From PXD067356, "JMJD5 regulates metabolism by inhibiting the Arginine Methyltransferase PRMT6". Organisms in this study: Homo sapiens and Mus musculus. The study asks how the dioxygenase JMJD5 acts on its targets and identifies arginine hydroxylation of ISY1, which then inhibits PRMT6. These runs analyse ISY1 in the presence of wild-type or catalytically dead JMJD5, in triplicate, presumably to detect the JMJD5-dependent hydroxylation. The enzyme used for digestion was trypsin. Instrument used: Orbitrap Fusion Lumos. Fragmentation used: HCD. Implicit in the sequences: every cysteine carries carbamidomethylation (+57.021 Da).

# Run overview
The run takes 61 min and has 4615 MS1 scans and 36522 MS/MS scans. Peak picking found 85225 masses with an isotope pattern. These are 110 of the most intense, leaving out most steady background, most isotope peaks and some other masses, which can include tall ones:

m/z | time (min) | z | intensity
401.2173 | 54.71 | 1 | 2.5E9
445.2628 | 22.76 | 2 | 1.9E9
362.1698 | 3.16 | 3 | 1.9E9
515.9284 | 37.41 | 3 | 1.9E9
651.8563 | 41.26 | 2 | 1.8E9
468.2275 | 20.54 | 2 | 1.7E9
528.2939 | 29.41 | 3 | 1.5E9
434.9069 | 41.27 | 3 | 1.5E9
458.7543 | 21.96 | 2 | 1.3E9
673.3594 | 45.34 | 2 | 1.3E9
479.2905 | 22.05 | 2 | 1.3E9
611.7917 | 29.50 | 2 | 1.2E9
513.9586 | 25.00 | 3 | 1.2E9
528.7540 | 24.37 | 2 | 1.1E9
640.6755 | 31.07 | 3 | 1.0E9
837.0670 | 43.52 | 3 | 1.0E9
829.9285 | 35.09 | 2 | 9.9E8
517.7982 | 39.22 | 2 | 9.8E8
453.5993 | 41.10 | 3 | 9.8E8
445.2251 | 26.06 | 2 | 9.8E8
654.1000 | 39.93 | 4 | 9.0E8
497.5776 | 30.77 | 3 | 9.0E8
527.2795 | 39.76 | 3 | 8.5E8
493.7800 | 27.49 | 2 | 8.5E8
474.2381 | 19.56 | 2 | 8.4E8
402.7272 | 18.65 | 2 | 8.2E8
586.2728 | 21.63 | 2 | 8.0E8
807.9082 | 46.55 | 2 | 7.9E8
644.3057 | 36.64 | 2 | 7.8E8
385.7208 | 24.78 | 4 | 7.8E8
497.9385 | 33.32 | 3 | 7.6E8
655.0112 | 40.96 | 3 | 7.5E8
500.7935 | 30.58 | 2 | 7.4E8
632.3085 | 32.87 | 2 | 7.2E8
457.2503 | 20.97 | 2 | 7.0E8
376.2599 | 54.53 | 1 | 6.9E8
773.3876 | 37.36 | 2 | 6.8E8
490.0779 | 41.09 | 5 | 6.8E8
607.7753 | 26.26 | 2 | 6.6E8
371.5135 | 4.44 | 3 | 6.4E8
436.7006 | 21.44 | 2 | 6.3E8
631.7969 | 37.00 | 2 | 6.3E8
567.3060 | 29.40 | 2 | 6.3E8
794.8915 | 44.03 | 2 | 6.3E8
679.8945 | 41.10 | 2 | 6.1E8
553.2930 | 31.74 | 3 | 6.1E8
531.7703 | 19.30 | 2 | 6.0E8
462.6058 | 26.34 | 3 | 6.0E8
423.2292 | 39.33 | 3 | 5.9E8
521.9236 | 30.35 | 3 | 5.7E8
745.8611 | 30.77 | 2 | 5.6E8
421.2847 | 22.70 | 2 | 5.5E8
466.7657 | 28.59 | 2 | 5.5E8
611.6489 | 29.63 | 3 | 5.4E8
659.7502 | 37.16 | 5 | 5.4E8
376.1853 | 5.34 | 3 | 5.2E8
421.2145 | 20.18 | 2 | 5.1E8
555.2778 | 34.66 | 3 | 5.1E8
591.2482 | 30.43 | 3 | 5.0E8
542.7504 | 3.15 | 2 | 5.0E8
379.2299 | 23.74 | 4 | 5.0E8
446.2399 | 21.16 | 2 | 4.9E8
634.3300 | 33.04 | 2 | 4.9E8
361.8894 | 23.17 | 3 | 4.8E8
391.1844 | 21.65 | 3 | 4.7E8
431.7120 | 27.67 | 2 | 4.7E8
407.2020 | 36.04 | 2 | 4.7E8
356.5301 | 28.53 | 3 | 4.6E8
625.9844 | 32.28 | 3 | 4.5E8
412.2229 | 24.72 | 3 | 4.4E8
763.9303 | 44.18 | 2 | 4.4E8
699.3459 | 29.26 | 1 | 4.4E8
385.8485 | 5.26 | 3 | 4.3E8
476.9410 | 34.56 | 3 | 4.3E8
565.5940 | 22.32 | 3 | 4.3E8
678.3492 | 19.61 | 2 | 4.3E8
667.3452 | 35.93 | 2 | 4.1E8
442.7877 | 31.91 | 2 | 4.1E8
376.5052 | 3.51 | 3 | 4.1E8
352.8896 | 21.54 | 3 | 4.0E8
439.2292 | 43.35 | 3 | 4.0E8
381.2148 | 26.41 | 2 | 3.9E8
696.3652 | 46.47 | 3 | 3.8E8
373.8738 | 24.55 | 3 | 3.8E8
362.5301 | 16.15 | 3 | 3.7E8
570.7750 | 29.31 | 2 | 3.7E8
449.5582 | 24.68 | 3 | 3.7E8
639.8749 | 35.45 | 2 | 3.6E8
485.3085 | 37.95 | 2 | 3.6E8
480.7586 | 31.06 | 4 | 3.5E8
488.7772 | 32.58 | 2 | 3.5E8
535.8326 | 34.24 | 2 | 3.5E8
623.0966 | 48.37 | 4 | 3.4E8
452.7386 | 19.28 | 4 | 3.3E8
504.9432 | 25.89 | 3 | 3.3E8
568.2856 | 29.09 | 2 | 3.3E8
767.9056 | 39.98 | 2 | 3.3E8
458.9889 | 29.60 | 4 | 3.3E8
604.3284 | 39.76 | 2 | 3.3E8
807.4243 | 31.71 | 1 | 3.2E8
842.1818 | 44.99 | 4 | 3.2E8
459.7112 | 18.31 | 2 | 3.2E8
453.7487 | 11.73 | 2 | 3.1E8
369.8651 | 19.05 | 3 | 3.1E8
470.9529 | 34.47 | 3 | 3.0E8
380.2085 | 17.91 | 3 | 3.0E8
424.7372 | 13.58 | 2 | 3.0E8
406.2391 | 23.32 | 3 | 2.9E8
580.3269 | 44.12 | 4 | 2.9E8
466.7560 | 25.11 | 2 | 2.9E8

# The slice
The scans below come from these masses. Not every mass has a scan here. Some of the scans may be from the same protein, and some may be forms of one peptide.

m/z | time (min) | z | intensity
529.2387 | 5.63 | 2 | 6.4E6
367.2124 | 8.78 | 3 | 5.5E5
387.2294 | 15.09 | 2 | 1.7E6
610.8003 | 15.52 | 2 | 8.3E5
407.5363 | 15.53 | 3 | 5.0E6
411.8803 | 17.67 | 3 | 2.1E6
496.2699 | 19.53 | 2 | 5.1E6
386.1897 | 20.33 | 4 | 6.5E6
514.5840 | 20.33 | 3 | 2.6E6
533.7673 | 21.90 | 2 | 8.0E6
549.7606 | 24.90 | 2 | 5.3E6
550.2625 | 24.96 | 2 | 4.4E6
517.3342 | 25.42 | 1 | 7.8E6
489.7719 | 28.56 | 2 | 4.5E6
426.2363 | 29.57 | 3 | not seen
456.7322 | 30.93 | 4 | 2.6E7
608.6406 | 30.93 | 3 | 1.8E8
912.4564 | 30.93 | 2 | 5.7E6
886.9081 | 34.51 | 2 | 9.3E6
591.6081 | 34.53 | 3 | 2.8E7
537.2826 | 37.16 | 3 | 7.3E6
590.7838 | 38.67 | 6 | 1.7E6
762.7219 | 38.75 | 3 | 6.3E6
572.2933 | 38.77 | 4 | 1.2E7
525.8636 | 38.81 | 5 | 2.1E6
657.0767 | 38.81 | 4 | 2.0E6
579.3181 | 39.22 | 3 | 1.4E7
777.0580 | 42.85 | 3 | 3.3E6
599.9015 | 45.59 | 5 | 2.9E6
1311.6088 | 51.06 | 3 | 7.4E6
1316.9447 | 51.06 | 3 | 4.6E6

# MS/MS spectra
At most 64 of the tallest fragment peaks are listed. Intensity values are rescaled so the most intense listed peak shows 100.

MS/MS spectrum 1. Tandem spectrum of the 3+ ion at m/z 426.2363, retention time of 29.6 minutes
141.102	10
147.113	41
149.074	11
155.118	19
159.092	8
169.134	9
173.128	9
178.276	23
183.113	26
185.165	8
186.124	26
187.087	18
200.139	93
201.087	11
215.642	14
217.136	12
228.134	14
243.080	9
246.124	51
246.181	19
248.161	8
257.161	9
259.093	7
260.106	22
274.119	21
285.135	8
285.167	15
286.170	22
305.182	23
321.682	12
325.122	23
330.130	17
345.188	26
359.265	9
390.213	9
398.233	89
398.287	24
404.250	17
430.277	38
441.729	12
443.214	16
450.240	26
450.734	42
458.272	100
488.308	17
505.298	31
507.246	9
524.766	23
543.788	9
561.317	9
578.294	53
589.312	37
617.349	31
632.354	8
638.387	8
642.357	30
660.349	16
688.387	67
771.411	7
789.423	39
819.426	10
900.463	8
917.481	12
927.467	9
First choice: TRSIMAEELVK - confident
Source protein: TATA element modulatory factor (TMF1, P82094)
Fragment ions: 147.113 [y1]; 246.181 [y2]; 359.265 [y3]; 488.308 [y4]; 617.349 [y5]; 688.387 [y6]; 819.426 [y7]; 345.188 [b3]; 458.272 [b4]; 589.312 [b5]; 660.349 [b6]; 430.277 [a4]; 561.317 [a5]; 632.354 [a6]; 330.130 [internal AEE]; 443.214 [internal AEEL]
Likely interfering peptide: NLMQFHTVGTK, charge 3, m/z 425.89; its peaks: 228.134 [b2]; 248.161 [y2]; 305.182 [y3]; 404.250 [y4]; 505.298 [y5]; 642.357 [y6]; 789.423 [y7]; 917.481 [y8]

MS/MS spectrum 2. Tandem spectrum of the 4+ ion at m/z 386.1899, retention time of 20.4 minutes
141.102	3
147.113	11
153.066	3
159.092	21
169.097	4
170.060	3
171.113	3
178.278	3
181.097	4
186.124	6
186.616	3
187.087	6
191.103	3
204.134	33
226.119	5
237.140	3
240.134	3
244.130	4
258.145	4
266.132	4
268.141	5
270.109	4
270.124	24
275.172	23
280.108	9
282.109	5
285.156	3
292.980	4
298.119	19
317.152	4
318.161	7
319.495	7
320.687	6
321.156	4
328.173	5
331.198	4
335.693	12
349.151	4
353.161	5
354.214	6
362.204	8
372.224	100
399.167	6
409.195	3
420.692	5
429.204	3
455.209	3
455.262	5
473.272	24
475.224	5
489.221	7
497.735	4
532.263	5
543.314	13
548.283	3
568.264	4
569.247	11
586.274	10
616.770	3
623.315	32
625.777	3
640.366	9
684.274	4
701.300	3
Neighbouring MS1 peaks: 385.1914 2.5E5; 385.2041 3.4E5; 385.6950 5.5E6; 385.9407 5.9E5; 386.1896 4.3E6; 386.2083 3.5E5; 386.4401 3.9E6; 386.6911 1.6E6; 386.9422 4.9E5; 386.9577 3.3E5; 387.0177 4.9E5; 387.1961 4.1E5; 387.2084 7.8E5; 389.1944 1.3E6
First choice: QRWDDRHWSQK - confident
Source protein: Probable ATP-dependent RNA helicase DDX23 (DDX23, Q9BUQ8)
Fragment ions: 147.113 [y1]; 275.172 [y2]; 362.204 [y3]; 548.283 [y4]; 319.495 [y7^3]; 586.274 [b4]; 701.300 [b5]; 429.204 [b6^2]; 497.735 [b7^2]; 258.145 [y2-NH3]; 266.132 [y4-NH3^2]; 268.141 [b2-NH3]; 568.264 [b4-H2O]; 569.247 [b4-NH3]; 684.274 [b5-NH3]; 420.692 [b6-NH3^2]; 489.221 [b7-NH3^2]; 625.777 [b9-NH3^2]; 409.195 [internal DRH]; 159.092 [immonium W]

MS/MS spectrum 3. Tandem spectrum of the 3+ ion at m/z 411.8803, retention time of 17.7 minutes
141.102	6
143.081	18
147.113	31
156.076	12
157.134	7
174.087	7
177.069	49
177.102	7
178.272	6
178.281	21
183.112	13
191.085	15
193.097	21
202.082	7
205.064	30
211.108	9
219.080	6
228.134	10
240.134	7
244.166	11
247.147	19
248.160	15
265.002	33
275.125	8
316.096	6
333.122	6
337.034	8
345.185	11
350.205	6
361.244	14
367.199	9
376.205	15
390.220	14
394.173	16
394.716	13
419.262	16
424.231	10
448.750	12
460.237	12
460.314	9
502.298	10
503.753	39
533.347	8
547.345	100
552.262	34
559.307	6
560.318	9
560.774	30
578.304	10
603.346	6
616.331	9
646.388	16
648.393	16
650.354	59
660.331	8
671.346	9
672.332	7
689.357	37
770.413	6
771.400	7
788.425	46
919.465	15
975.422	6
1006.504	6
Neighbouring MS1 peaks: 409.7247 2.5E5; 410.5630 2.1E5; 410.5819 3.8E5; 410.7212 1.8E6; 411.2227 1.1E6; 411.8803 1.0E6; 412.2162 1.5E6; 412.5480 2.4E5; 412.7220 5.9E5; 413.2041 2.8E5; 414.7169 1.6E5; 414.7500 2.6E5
First choice: LNSMVERQEK - confident
Source protein: TATA element modulatory factor (TMF1, P82094)
Fragment ions: 147.113 [y1]; 560.318 [y4]; 689.357 [y5]; 345.185 [y5^2]; 788.425 [y6]; 394.716 [y6^2]; 919.465 [y7]; 460.237 [y7^2]; 1006.504 [y8]; 503.753 [y8^2]; 560.774 [y9^2]; 228.134 [b2]; 671.346 [y5-H2O]; 672.332 [y5-NH3]; 770.413 [y6-H2O]; 771.400 [y6-NH3]; 552.262 [y9-NH3^2]; 211.108 [b2-NH3]; 333.122 [internal NSM]

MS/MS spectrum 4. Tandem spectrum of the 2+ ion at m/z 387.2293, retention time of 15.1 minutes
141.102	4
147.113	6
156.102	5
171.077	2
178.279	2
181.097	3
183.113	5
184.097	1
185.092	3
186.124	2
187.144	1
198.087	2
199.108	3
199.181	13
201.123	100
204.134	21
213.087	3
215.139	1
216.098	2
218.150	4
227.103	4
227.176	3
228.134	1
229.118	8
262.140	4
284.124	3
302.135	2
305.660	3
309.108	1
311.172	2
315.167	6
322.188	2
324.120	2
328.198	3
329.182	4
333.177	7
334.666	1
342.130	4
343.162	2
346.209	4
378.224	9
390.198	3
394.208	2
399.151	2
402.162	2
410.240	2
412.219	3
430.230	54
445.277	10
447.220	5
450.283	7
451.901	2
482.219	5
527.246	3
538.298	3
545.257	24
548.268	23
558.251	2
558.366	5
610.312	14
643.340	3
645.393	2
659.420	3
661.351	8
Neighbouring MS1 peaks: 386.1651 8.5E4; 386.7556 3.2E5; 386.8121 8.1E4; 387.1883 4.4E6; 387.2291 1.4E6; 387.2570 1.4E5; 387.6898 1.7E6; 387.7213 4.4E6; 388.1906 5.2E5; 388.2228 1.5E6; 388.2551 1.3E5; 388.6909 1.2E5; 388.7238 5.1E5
First choice: QSIVQAK - fairly confident
Fragment ions: 147.113 [y1]; 218.150 [y2]; 346.209 [y3]; 445.277 [y4]; 558.366 [y5]; 645.393 [y6]; 216.098 [b2]; 329.182 [b3]; 201.123 [y2-NH3]; 328.198 [y3-H2O]; 198.087 [b2-H2O]; 311.172 [b3-H2O]; 410.240 [b4-H2O]; 538.298 [b5-H2O]; 378.224 [precursor-H2O^2]

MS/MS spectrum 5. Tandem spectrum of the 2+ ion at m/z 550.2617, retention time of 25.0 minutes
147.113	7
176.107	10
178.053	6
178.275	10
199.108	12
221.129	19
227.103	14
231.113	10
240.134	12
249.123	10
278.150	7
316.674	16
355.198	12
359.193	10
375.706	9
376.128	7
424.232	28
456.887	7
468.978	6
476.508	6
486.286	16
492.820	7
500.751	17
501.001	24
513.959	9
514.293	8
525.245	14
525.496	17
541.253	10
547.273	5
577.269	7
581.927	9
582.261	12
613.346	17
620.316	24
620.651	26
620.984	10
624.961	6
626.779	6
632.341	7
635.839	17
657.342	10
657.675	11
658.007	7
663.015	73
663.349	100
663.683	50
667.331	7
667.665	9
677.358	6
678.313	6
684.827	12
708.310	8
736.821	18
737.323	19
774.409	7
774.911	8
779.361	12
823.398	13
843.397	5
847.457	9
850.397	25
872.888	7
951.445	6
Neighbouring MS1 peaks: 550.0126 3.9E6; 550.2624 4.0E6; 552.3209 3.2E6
First choice: FTATMSTPDK with an M+1 precursor - fairly confident
Source protein: Protein lin-9 homolog (LIN9, Q5TKA1)
Fragment ions: 147.113 [y1]; 359.193 [y3]; 547.273 [y5]; 678.313 [y6]; 779.361 [y7]; 850.397 [y8]; 951.445 [y9]; 249.123 [b2]; 231.113 [b2-H2O]; 221.129 [a2]; 541.253 [precursor-NH3^2]

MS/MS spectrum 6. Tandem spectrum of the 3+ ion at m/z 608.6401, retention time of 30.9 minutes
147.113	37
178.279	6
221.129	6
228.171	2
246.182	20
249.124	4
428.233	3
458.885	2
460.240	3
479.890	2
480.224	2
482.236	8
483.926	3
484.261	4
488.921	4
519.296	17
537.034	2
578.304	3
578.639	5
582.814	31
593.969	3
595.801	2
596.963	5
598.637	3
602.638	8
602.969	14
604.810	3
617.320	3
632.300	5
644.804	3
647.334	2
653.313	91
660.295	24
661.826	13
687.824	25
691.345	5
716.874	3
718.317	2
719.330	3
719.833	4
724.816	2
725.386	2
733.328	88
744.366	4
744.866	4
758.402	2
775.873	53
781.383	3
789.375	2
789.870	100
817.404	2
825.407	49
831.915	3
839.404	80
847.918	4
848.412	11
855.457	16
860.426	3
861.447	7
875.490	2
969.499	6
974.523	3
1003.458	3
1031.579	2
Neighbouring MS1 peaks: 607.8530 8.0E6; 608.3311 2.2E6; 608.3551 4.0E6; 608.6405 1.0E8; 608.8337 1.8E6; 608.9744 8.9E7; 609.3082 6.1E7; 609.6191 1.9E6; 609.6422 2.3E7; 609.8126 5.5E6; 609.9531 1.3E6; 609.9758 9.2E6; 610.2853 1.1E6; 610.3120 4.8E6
First choice: SGTEREFRGLGDCLVK - confident
Source protein: ADP/ATP translocase 3 (SLC25A6, P12236)
Fragment ions: 147.113 [y1]; 246.182 [y2]; 519.296 [y4]; 691.345 [y6]; 861.447 [y8]; 582.814 [y10^2]; 647.334 [y11^2]; 725.386 [y12^2]; 660.295 [b6]; 482.236 [b8^2]; 595.801 [b11^2]; 653.313 [b12^2]; 733.328 [b13^2]; 789.870 [b14^2]; 839.404 [b15^2]; 228.171 [y2-H2O]; 716.874 [y12-NH3^2]; 831.915 [y14-NH3^2]; 860.426 [y15-NH3^2]; 1003.458 [b9-NH3]; 644.804 [b12-NH3^2]; 724.816 [b13-NH3^2]; 632.300 [a6]; 602.638 [precursor-H2O^3]; 602.969 [precursor-NH3^3]

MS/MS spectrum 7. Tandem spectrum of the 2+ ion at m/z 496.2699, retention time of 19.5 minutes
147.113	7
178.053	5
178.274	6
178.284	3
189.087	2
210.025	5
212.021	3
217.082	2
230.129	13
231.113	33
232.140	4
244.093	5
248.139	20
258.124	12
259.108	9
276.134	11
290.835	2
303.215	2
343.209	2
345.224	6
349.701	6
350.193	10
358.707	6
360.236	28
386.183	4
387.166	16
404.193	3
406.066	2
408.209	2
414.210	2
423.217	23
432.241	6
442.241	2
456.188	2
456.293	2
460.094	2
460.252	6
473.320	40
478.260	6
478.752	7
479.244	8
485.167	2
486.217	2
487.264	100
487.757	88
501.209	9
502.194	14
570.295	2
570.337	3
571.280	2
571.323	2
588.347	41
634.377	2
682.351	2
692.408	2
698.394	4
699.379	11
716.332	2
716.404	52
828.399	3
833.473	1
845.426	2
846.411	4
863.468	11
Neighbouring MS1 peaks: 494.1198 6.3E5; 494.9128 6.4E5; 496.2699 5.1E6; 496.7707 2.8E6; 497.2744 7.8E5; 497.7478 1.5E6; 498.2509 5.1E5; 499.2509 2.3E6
First choice: QFQDLGRK - confident
Source protein: Probable ATP-dependent RNA helicase DDX23 (DDX23, Q9BUQ8)
Fragment ions: 147.113 [y1]; 303.215 [y2]; 360.236 [y3]; 473.320 [y4]; 588.347 [y5]; 716.404 [y6]; 358.707 [y6^2]; 863.468 [y7]; 432.241 [y7^2]; 276.134 [b2]; 404.193 [b3]; 845.426 [b7]; 423.217 [b7^2]; 343.209 [y3-NH3]; 456.293 [y4-NH3]; 570.337 [y5-H2O]; 571.323 [y5-NH3]; 698.394 [y6-H2O]; 699.379 [y6-NH3]; 349.701 [y6-H2O^2]; 350.193 [y6-NH3^2]; 258.124 [b2-H2O]; 259.108 [b2-NH3]; 386.183 [b3-H2O]; 387.166 [b3-NH3]; 501.209 [b4-H2O]; 502.194 [b4-NH3]; 828.399 [b7-NH3]; 414.210 [b7-H2O^2]; 248.139 [a2]; 487.264 [precursor-H2O^2]; 487.757 [precursor-NH3^2]; 244.093 [internal QD]; 442.241 [internal DLGR]

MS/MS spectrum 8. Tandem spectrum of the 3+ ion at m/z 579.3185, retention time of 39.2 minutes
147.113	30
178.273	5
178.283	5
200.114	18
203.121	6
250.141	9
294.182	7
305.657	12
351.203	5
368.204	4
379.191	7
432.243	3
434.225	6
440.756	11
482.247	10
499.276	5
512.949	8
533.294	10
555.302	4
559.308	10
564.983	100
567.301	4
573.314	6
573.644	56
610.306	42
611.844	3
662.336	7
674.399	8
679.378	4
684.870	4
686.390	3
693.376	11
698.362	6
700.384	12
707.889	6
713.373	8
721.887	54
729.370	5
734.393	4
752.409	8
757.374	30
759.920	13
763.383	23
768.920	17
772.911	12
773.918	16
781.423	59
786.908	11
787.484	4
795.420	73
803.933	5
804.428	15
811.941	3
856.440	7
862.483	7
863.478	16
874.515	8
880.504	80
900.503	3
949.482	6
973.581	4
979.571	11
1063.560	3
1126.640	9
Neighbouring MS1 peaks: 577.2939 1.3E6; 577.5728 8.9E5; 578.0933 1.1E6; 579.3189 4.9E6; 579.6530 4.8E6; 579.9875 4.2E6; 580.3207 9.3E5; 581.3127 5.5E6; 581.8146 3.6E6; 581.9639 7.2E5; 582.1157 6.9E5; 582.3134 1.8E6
First choice: [+43.0058]-RPANQFVPRLYGFK - fairly confident
Source protein: Casein kinase II subunit beta (CSNK2B, P67870)
Fragment ions: 147.113 [y1]; 294.182 [y2]; 351.203 [y3]; 880.504 [y7]; 440.756 [y7^2]; 979.571 [y8]; 1126.640 [y9]; 684.870 [y11^2]; 768.920 [y13^2]; 512.949 [y13^3]; 200.114 [b1]; 368.204 [b3]; 482.247 [b4]; 610.306 [b5]; 305.657 [b5^2]; 757.374 [b6]; 379.191 [b6^2]; 856.440 [b7]; 555.302 [b9^2]; 611.844 [b10^2]; 693.376 [b11^2]; 721.887 [b12^2]; 795.420 [b13^2]; 863.478 [y7-NH3]; 432.243 [y7-NH3^2]; 713.373 [b12-NH3^2]; 786.908 [b13-NH3^2]; 573.314 [precursor-H2O^3]; 573.644 [precursor-NH3^3]

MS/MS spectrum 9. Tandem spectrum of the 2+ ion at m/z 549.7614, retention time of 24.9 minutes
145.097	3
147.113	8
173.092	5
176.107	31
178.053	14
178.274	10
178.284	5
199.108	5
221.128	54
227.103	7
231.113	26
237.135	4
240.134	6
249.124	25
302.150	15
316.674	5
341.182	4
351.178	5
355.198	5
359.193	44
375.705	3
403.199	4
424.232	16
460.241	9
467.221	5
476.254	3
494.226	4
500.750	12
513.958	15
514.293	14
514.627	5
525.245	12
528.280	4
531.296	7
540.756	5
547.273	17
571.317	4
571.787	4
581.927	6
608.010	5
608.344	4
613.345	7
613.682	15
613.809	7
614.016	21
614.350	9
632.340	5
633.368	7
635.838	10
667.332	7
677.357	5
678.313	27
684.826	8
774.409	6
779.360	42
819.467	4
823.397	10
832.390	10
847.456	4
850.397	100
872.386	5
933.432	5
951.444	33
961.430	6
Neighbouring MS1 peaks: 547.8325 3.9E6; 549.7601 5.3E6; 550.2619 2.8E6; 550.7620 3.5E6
First choice: FTATMSTPDK - confident
Source protein: Protein lin-9 homolog (LIN9, Q5TKA1)
Fragment ions: 147.113 [y1]; 359.193 [y3]; 460.241 [y4]; 547.273 [y5]; 678.313 [y6]; 779.360 [y7]; 850.397 [y8]; 951.444 [y9]; 249.124 [b2]; 341.182 [y3-H2O]; 832.390 [y8-H2O]; 933.432 [y9-H2O]; 467.221 [y9-H2O^2]; 231.113 [b2-H2O]; 302.150 [b3-H2O]; 403.199 [b4-H2O]; 221.128 [a2]; 540.756 [precursor-H2O^2]; 145.097 [internal TA-CO]; 173.092 [internal TA]; 199.108 [internal TP]

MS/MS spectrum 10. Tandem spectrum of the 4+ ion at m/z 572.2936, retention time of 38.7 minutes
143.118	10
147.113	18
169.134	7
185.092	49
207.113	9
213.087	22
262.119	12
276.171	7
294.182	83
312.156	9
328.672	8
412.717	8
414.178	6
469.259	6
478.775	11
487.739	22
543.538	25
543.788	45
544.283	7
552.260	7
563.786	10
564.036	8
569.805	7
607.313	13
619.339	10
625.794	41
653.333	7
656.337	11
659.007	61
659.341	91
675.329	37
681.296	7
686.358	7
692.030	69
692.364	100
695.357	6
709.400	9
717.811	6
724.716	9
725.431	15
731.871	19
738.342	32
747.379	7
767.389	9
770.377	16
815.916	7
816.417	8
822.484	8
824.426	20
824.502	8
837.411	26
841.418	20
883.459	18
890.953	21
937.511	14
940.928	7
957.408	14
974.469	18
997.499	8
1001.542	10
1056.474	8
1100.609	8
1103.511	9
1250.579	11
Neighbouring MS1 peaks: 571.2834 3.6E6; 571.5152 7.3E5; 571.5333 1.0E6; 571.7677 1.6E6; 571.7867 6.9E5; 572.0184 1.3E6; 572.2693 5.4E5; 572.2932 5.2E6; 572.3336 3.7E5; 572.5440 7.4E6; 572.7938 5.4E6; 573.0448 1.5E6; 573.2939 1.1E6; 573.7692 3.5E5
First choice: DPVSRTPALVFEHVNNTDFK - confident
Source protein: Casein kinase II subunit alpha (CSNK2A1, P68400) (or a close relative)
Fragment ions: 147.113 [y1]; 294.182 [y2]; 738.342 [y6]; 837.411 [y7]; 974.469 [y8]; 487.739 [y8^2]; 1103.511 [y9]; 552.260 [y9^2]; 1250.579 [y10]; 625.794 [y10^2]; 675.329 [y11^2]; 731.871 [y12^2]; 767.389 [y13^2]; 815.916 [y14^2]; 544.283 [y14^3]; 659.007 [y17^3]; 692.030 [y18^3]; 543.538 [y19^4]; 213.087 [b2]; 312.156 [b3]; 656.337 [b6]; 328.672 [b6^2]; 824.426 [b8]; 412.717 [b8^2]; 937.511 [b9]; 469.259 [b9^2]; 276.171 [y2-H2O]; 185.092 [a2]; 414.178 [internal FEH]; 543.788 [y19^4+i]; 659.341 [y17^3+i]; 692.364 [y18^3+i]; 816.417 [y14^2+i]

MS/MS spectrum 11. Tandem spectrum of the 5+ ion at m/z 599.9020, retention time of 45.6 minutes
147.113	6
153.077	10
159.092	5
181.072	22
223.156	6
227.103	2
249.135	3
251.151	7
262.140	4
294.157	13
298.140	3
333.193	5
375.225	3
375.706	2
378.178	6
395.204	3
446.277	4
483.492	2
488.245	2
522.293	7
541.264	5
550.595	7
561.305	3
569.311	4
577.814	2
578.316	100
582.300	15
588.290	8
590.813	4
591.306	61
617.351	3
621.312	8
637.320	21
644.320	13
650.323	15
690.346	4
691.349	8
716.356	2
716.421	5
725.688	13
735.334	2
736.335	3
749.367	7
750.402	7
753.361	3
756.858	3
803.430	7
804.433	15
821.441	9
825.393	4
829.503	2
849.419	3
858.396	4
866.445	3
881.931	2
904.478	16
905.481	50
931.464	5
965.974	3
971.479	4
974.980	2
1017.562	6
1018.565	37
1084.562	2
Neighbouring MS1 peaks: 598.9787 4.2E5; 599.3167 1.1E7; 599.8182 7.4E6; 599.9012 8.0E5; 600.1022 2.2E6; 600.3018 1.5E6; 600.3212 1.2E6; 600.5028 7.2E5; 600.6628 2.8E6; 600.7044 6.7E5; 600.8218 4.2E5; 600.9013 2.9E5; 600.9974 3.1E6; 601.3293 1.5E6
First choice: [+43.0058]-RWERFVHSENQHLVSPEALDFLDK - leaning
Source protein: Casein kinase II subunit alpha (CSNK2A1, P68400) (or a close relative), if the peptide is right
Fragment ions: 147.113 [y1]; 262.140 [y2]; 375.225 [y3]; 522.293 [y4]; 637.320 [y5]; 750.402 [y6]; 375.706 [y6^2]; 821.441 [y7]; 971.479 [y17^2]; 756.858 [b11^2]; 825.393 [b12^2]; 550.595 [b12^3]; 881.931 [b13^2]; 588.290 [b13^3]; 931.464 [b14^2]; 621.312 [b14^3]; 974.980 [b15^2]; 650.323 [b15^3]; 725.688 [b17^3]; 749.367 [b18^3]; 803.430 [y7-H2O]; 965.974 [b15-H2O^2]; 298.140 [internal PEA]; 159.092 [immonium W]

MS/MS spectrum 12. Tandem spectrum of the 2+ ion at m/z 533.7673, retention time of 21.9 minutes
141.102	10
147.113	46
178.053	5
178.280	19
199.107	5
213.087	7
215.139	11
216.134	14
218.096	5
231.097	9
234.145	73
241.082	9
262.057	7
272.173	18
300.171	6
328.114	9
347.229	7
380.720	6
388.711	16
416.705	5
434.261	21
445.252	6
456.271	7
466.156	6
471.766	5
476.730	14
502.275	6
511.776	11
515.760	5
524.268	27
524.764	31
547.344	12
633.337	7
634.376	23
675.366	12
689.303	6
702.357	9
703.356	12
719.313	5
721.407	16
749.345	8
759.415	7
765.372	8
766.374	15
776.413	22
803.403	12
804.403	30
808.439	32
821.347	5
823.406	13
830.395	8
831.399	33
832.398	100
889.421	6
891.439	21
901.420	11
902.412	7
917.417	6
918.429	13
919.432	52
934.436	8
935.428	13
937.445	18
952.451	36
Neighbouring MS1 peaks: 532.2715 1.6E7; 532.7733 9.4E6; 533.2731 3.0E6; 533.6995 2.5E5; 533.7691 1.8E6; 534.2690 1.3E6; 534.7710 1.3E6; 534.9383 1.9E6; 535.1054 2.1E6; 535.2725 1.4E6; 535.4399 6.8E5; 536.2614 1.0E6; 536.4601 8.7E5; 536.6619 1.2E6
First choice: EESSSISSLK - confident
Source protein: TATA element modulatory factor (TMF1, P82094)
Fragment ions: 147.113 [y1]; 347.229 [y3]; 434.261 [y4]; 547.344 [y5]; 634.376 [y6]; 721.407 [y7]; 808.439 [y8]; 241.082 [b2-H2O]; 328.114 [b3-H2O]; 902.412 [b9-H2O]; 231.097 [a2]; 524.764 [precursor-H2O^2]

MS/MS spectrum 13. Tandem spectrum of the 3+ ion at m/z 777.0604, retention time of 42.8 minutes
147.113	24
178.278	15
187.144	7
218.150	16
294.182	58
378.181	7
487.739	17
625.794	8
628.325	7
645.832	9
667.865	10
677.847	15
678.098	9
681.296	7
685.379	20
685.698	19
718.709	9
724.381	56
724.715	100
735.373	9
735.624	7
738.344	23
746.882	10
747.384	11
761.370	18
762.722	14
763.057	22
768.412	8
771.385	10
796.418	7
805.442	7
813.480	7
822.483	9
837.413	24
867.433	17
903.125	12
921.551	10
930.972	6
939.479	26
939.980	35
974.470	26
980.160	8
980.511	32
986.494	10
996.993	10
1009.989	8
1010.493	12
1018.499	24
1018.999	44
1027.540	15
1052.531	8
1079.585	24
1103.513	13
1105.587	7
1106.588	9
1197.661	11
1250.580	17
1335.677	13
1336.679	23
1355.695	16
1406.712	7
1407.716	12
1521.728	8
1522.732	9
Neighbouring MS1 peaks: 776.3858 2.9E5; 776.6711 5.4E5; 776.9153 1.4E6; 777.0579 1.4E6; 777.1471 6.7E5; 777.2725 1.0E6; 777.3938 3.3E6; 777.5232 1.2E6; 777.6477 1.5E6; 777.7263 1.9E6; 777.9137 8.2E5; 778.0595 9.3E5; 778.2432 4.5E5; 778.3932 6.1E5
First choice: none found

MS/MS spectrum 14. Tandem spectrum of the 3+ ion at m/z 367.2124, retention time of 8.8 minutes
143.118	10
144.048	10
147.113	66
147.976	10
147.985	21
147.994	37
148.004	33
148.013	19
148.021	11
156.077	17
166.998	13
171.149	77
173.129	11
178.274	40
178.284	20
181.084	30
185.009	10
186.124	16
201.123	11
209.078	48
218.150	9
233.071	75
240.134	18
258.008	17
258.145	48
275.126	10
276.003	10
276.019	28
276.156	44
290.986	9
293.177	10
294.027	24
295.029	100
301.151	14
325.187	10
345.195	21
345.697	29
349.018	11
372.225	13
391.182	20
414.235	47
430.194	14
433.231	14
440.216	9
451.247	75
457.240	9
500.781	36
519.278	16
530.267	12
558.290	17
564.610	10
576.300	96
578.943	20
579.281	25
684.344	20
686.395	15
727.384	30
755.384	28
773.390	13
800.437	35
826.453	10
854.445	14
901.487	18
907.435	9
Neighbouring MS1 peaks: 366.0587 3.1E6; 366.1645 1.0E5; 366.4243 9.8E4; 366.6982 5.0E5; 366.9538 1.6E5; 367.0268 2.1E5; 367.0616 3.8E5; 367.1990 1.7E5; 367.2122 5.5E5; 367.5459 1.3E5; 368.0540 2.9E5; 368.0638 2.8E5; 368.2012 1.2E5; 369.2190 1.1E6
First choice: VVTNARSPGAK - confident
Source protein: SAFB-like transcription modulator (SLTM, Q9NWH9)
Fragment ions: 147.113 [y1]; 218.150 [y2]; 372.225 [y4]; 686.395 [y7]; 800.437 [y8]; 901.487 [y9]; 451.247 [y9^2]; 500.781 [y10^2]; 414.235 [b4]; 201.123 [y2-NH3]; 258.145 [y3-NH3]; 433.231 [b9-NH3^2]; 171.149 [a2]

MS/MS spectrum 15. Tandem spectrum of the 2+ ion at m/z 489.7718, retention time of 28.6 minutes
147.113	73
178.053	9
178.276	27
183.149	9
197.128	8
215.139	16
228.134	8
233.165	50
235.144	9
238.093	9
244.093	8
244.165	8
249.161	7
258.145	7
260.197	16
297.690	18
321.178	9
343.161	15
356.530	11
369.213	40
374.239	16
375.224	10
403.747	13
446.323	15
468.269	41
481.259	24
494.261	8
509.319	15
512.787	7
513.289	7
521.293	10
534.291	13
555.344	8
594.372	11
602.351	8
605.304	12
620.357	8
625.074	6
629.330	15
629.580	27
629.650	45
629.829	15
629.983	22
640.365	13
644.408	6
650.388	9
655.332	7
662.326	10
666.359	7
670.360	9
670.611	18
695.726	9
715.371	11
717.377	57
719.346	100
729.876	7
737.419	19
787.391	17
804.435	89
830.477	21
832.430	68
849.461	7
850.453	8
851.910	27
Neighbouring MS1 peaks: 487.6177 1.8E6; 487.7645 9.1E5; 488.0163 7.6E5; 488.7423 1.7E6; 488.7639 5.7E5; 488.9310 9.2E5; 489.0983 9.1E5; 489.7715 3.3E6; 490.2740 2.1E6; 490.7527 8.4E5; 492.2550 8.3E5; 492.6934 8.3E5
First choice: [+43.0058]-ERYLGGIK - doubtful
Source protein: Probable ATP-dependent RNA helicase DDX23 (DDX23, Q9BUQ8), if the peptide is right
Fragment ions: 147.113 [y1]; 260.197 [y2]; 374.239 [y4]; 244.165 [y5^2]; 650.388 [y6]; 403.747 [y7^2]; 605.304 [b4]; 662.326 [b5]; 719.346 [b6]; 832.430 [b7]; 804.435 [a7]; 481.259 [precursor-NH3^2]; 228.134 [internal LGG]

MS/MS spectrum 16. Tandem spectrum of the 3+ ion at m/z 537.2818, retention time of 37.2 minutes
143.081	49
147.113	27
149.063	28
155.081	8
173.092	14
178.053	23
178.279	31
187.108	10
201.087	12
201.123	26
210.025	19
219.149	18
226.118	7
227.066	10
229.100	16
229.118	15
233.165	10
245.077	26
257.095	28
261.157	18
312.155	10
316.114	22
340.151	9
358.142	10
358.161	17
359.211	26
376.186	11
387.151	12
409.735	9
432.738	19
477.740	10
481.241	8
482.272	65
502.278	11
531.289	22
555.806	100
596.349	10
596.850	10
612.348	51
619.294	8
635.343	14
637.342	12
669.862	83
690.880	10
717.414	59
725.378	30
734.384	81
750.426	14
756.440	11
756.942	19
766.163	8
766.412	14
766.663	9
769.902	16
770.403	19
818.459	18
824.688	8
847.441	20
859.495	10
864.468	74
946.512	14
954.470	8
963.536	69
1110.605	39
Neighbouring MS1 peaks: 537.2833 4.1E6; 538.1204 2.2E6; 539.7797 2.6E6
First choice: AAEDLFVNIRGYNK - confident
Source protein: Nck-associated protein 1 (NCKAP1, Q9Y2A7)
Fragment ions: 147.113 [y1]; 261.157 [y2]; 481.241 [y4]; 637.342 [y5]; 750.426 [y6]; 864.468 [y7]; 432.738 [y7^2]; 963.536 [y8]; 482.272 [y8^2]; 1110.605 [y9]; 555.806 [y9^2]; 612.348 [y10^2]; 669.862 [y11^2]; 734.384 [y12^2]; 769.902 [y13^2]; 143.081 [b2]; 387.151 [b4]; 847.441 [y7-NH3]; 946.512 [y8-NH3]; 725.378 [y12-H2O^2]; 173.092 [internal AE-CO]; 201.087 [internal AE]; 201.123 [internal DL-CO]; 227.066 [internal ED-H2O]; 229.118 [internal DL]; 245.077 [internal ED]; 316.114 [internal AED]; 340.151 [internal EDL-H2O]; 358.161 [internal EDL]; 376.186 [internal DLF]; 770.403 [y13^2+i]

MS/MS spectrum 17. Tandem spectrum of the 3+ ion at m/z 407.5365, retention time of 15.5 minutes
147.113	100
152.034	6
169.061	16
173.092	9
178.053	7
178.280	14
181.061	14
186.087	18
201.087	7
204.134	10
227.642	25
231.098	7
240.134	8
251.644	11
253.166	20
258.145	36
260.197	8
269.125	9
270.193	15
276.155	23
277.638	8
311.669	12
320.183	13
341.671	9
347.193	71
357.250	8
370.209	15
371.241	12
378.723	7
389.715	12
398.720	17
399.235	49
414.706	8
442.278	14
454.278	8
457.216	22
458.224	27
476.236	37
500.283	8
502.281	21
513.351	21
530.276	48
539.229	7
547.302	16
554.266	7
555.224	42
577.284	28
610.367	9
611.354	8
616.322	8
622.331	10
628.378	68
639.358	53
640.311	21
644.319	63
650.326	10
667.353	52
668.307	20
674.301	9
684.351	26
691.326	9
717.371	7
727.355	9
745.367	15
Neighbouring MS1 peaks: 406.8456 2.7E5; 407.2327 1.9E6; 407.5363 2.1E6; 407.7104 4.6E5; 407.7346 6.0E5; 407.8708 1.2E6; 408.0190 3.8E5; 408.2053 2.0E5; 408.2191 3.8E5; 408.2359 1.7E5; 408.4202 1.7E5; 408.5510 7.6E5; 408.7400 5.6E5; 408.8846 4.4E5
First choice: LREMNTEAEK - confident
Source protein: Protein lin-9 homolog (LIN9, Q5TKA1)
Fragment ions: 147.113 [y1]; 276.155 [y2]; 347.193 [y3]; 476.236 [y4]; 577.284 [y5]; 691.326 [y6]; 270.193 [b2]; 399.235 [b3]; 530.276 [b4]; 644.319 [b5]; 745.367 [b6]; 258.145 [y2-H2O]; 458.224 [y4-H2O]; 674.301 [y6-NH3]; 253.166 [b2-NH3]; 727.355 [b6-H2O]; 371.241 [a3]; 502.281 [a4]; 616.322 [a5]; 717.371 [a6]; 173.092 [internal EA-CO]; 201.087 [internal EA]; 231.098 [internal TE]

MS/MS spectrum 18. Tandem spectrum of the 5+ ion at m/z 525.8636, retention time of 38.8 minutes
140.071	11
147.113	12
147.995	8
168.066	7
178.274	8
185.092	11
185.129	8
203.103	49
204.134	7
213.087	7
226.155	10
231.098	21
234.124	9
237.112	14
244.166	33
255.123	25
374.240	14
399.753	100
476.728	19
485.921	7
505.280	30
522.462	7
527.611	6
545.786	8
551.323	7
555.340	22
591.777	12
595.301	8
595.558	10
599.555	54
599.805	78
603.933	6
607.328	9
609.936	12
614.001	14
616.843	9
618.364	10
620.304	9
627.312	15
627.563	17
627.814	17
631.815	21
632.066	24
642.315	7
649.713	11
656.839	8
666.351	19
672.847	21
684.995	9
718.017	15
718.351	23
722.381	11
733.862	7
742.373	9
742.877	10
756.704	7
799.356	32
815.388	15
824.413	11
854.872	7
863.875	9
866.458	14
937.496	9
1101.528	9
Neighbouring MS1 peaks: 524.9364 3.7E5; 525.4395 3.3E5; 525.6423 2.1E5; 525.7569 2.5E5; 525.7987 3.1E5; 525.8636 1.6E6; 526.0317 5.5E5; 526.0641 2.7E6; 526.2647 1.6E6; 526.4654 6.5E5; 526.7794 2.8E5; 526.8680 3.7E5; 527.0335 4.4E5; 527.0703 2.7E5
First choice: TESEAREIEHVMYHDWRLVPK - fairly confident
Source protein: Small ribosomal subunit protein mS34 (MRPS34, P82930)
Fragment ions: 147.113 [y1]; 244.166 [y2]; 399.753 [y6^2]; 607.328 [y9^2]; 672.847 [y10^2]; 722.381 [y11^2]; 527.611 [y12^3]; 231.098 [b2]; 591.777 [b10^2]; 609.936 [b15^3]; 226.155 [y2-H2O]; 213.087 [b2-H2O]; 203.103 [a2]; 522.462 [precursor-NH3^5]; 555.340 [internal WRLV]

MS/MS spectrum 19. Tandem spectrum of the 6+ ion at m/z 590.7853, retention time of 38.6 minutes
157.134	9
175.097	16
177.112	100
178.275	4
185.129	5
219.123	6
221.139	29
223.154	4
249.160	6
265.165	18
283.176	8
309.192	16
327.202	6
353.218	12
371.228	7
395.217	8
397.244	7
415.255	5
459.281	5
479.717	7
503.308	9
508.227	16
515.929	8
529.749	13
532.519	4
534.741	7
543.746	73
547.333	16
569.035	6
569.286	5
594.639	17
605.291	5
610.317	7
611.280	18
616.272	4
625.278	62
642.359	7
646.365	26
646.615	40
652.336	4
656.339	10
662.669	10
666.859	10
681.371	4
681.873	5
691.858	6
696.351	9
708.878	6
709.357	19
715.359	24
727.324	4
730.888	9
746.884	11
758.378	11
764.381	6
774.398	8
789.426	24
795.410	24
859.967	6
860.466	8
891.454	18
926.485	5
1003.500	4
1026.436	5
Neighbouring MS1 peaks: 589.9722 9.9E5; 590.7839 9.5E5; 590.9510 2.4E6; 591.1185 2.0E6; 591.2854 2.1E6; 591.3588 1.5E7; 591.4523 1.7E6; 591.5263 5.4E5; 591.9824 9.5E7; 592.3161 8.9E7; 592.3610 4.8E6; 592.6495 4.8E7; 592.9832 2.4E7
First choice: SSRHHHTDGAYFGTGFPHMLFMVHPEYRPK - fairly confident
Source protein: Casein kinase II subunit beta (CSNK2B, P67870)
Fragment ions: 789.426 [y6]; 395.217 [y6^2]; 926.485 [y7]; 652.336 [y10^2]; 708.878 [y11^2]; 774.398 [y12^2]; 891.454 [y14^2]; 594.639 [y14^3]; 662.669 [y16^3]; 696.351 [y17^3]; 715.359 [y18^3]; 764.381 [y19^3]; 605.291 [b5]; 479.717 [b8^2]; 508.227 [b9^2]; 543.746 [b10^2]; 625.278 [b11^2]; 727.324 [b13^2]; 534.741 [b10-H2O^2]; 616.272 [b11-H2O^2]

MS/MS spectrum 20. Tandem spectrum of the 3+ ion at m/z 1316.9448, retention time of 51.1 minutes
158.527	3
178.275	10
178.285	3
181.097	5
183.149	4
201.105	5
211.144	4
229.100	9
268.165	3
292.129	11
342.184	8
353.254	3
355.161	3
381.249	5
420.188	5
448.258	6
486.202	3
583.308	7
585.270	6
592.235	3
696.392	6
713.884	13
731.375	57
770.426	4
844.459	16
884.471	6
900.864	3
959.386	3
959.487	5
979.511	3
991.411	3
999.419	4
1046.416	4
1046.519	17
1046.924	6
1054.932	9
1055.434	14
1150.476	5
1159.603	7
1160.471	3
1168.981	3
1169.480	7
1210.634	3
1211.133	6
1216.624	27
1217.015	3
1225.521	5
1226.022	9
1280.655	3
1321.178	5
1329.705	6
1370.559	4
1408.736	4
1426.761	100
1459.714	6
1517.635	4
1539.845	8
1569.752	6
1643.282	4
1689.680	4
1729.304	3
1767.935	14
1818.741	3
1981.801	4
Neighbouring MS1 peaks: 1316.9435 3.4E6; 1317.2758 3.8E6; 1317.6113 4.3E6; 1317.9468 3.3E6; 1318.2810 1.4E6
First choice: YQQGDFGYCP[+15.9949]RVYCENQPMLPIGLSDIPGEAMVK - leaning / YQQGDFGYCPRVYCENQPM[+15.9949]LPIGLSDIPGEAMVK - doubtful
Source protein: Casein kinase II subunit beta (CSNK2B, P67870)
Fragment ions for the first candidate: 448.258 [y4]; 731.375 [y7]; 844.459 [y8]; 959.487 [y9]; 1046.519 [y10]; 1159.603 [y11]; 1216.624 [y12]; 1329.705 [y13]; 1426.761 [y14]; 713.884 [y14^2]; 1539.845 [y15]; 770.426 [y15^2]; 1767.935 [y17]; 884.471 [y17^2]; 292.129 [b2]; 420.188 [b3]; 592.235 [b5]; 959.386 [b8]; 1370.559 [b11-H2O]; 183.149 [internal LP-CO]; 201.105 [internal PM-CO]; 211.144 [internal LP]; 229.100 [internal PM]; 268.165 [internal PIG]; 342.184 [internal PML]; 355.161 [internal PGEA]; 381.249 [internal LPIG]; 486.202 [internal PGEAM]; 583.308 [internal PIGLSD]; 585.270 [internal PGEAMV]

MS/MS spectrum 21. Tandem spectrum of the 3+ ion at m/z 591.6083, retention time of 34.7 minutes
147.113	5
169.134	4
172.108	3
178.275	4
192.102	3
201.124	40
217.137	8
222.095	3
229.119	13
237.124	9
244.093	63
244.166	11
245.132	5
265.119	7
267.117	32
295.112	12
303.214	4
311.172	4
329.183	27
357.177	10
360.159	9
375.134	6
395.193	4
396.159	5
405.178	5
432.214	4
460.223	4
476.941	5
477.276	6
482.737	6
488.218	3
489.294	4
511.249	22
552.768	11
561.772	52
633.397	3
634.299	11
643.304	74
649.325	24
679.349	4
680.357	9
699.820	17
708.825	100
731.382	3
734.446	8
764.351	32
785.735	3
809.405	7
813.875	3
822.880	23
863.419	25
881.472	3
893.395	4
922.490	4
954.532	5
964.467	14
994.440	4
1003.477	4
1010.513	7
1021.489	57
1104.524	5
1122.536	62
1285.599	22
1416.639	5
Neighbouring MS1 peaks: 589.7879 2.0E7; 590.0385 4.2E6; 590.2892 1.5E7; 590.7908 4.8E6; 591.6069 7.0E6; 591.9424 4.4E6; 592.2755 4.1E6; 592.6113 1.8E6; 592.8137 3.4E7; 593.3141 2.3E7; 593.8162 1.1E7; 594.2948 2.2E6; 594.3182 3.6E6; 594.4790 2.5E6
First choice: GADIMYTGTVDCWRK - confident
Source protein: ADP/ATP translocase 3 (SLC25A6, P12236) (or a close relative)
Fragment ions: 147.113 [y1]; 303.214 [y2]; 489.294 [y3]; 649.325 [y4]; 764.351 [y5]; 863.419 [y6]; 432.214 [y6^2]; 964.467 [y7]; 482.737 [y7^2]; 1021.489 [y8]; 511.249 [y8^2]; 1122.536 [y9]; 561.772 [y9^2]; 1285.599 [y10]; 643.304 [y10^2]; 1416.639 [y11]; 708.825 [y11^2]; 822.880 [y13^2]; 244.093 [b3]; 357.177 [b4]; 488.218 [b5]; 1003.477 [y8-H2O]; 1104.524 [y9-H2O]; 552.768 [y9-H2O^2]; 634.299 [y10-H2O^2]; 699.820 [y11-H2O^2]; 813.875 [y13-H2O^2]; 329.183 [a4]; 460.223 [a5]; 201.124 [internal TV]; 217.137 [internal IM-CO]; 229.119 [internal DI]; 237.124 [internal YT-CO]; 245.132 [internal IM]; 265.119 [internal YT]; 267.117 [internal MY-CO]; 295.112 [internal MY]; 360.159 [internal DIM]; 375.134 [internal VDC]; 396.159 [internal MYT]

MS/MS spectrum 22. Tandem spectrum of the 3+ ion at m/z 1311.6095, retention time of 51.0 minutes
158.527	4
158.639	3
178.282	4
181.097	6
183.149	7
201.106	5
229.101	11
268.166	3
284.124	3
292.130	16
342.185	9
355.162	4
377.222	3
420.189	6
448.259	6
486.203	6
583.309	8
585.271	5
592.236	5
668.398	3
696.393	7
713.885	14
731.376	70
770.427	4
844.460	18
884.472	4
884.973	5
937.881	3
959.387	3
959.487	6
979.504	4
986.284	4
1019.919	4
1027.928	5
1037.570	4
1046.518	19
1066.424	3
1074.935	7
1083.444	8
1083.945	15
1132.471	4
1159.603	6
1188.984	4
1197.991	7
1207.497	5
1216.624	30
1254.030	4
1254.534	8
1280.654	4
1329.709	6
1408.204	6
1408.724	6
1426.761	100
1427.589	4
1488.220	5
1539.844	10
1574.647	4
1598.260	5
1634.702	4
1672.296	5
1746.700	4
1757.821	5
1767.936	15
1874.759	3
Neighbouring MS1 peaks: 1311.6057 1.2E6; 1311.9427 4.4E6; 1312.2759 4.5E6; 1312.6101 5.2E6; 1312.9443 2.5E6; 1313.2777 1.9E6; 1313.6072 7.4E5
First choice: YQQGDFGYCPRVYCENQPMLPIGLSDIPGEAMVK - confident
Source protein: Casein kinase II subunit beta (CSNK2B, P67870)
Fragment ions: 377.222 [y3]; 448.259 [y4]; 731.376 [y7]; 844.460 [y8]; 959.487 [y9]; 1046.518 [y10]; 1159.603 [y11]; 1216.624 [y12]; 1329.709 [y13]; 1426.761 [y14]; 713.885 [y14^2]; 1539.844 [y15]; 770.427 [y15^2]; 1767.936 [y17]; 884.472 [y17^2]; 292.130 [b2]; 420.189 [b3]; 592.236 [b5]; 959.387 [b8]; 1634.702 [b13]; 1083.444 [b17^2]; 1254.030 [b20^2]; 1074.935 [b17-NH3^2]; 1188.984 [b19-NH3^2]; 201.106 [internal PM-CO]; 229.101 [internal PM]; 268.166 [internal PIG]; 284.124 [internal PGE]; 342.185 [internal PML]; 355.162 [internal PGEA]; 486.203 [internal PGEAM]; 583.309 [internal PIGLSD]; 585.271 [internal PGEAMV]; 884.973 [y17^2+i]; 1083.945 [b17^2+i]; 1254.534 [b20^2+i]

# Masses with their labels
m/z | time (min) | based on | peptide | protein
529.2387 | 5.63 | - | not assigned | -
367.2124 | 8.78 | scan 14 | VVTNARSPGAK | SLTM
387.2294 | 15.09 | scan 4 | QSIVQAK | -
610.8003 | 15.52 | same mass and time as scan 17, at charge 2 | LREMNTEAEK | LIN9
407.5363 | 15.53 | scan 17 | LREMNTEAEK | LIN9
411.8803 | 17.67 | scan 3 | LNSMVERQEK | TMF1
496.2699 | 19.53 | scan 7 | QFQDLGRK | DDX23
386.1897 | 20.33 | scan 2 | QRWDDRHWSQK | DDX23
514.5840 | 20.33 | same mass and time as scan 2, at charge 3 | QRWDDRHWSQK | DDX23
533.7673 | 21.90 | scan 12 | EESSSISSLK | TMF1
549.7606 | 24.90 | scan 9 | FTATMSTPDK | LIN9
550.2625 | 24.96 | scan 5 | FTATMSTPDK with an M+1 precursor | LIN9
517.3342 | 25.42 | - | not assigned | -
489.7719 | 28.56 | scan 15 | [+43.0058]-ERYLGGIK (only a guess) | DDX23, if the peptide is right
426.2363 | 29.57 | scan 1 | TRSIMAEELVK | TMF1
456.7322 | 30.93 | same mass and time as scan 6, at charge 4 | SGTEREFRGLGDCLVK | SLC25A6
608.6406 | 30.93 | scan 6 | SGTEREFRGLGDCLVK | SLC25A6
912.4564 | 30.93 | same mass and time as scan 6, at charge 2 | SGTEREFRGLGDCLVK | SLC25A6
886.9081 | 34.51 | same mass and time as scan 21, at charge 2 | GADIMYTGTVDCWRK | SLC25A6 (or a close relative)
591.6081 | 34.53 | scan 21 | GADIMYTGTVDCWRK | SLC25A6 (or a close relative)
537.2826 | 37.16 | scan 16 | AAEDLFVNIRGYNK | NCKAP1
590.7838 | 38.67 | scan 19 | SSRHHHTDGAYFGTGFPHMLFMVHPEYRPK | CSNK2B
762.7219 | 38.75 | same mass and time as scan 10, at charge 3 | DPVSRTPALVFEHVNNTDFK | CSNK2A1 (or a close relative)
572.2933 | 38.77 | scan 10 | DPVSRTPALVFEHVNNTDFK | CSNK2A1 (or a close relative)
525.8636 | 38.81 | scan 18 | TESEAREIEHVMYHDWRLVPK | MRPS34
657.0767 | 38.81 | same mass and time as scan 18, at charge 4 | TESEAREIEHVMYHDWRLVPK | MRPS34
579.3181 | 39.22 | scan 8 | [+43.0058]-RPANQFVPRLYGFK | CSNK2B
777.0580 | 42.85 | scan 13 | not assigned | -
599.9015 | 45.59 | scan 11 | [+43.0058]-RWERFVHSENQHLVSPEALDFLDK (uncertain) | CSNK2A1 (or a close relative), if the peptide is right
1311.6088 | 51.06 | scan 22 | YQQGDFGYCPRVYCENQPMLPIGLSDIPGEAMVK | CSNK2B
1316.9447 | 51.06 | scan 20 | YQQGDFGYCP[+15.9949]RVYCENQPMLPIGLSDIPGEAMVK (site uncertain) | CSNK2B

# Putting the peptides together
- Scans 1, 3 and 12: 3 peptides of TATA element modulatory factor (TMF1, P82094). These scans cover residues 491-500, 628-637 and 1013-1023 of its 1093 residues.
- Scans 2 and 7: 2 peptides of Probable ATP-dependent RNA helicase DDX23 (DDX23, Q9BUQ8). These scans cover residues 197-204 and 350-360 of its 820 residues. Scan 15 may belong here too.
- Scans 5, 9 and 17: 2 peptides of Protein lin-9 homolog (LIN9, Q5TKA1). These scans cover residues 90-99 and 363-372 of its 542 residues.
- Scans 6 and 21: 2 peptides of ADP/ATP translocase 3 (SLC25A6, P12236). These scans cover residues 148-163 and 246-260 of its 298 residues. 1 of the peptides could also come from a close relative.
- Scans 8, 19, 20 and 22: 3 peptides of Casein kinase II subunit beta (CSNK2B, P67870). These scans cover residues 101-134 and 148-191 of its 215 residues.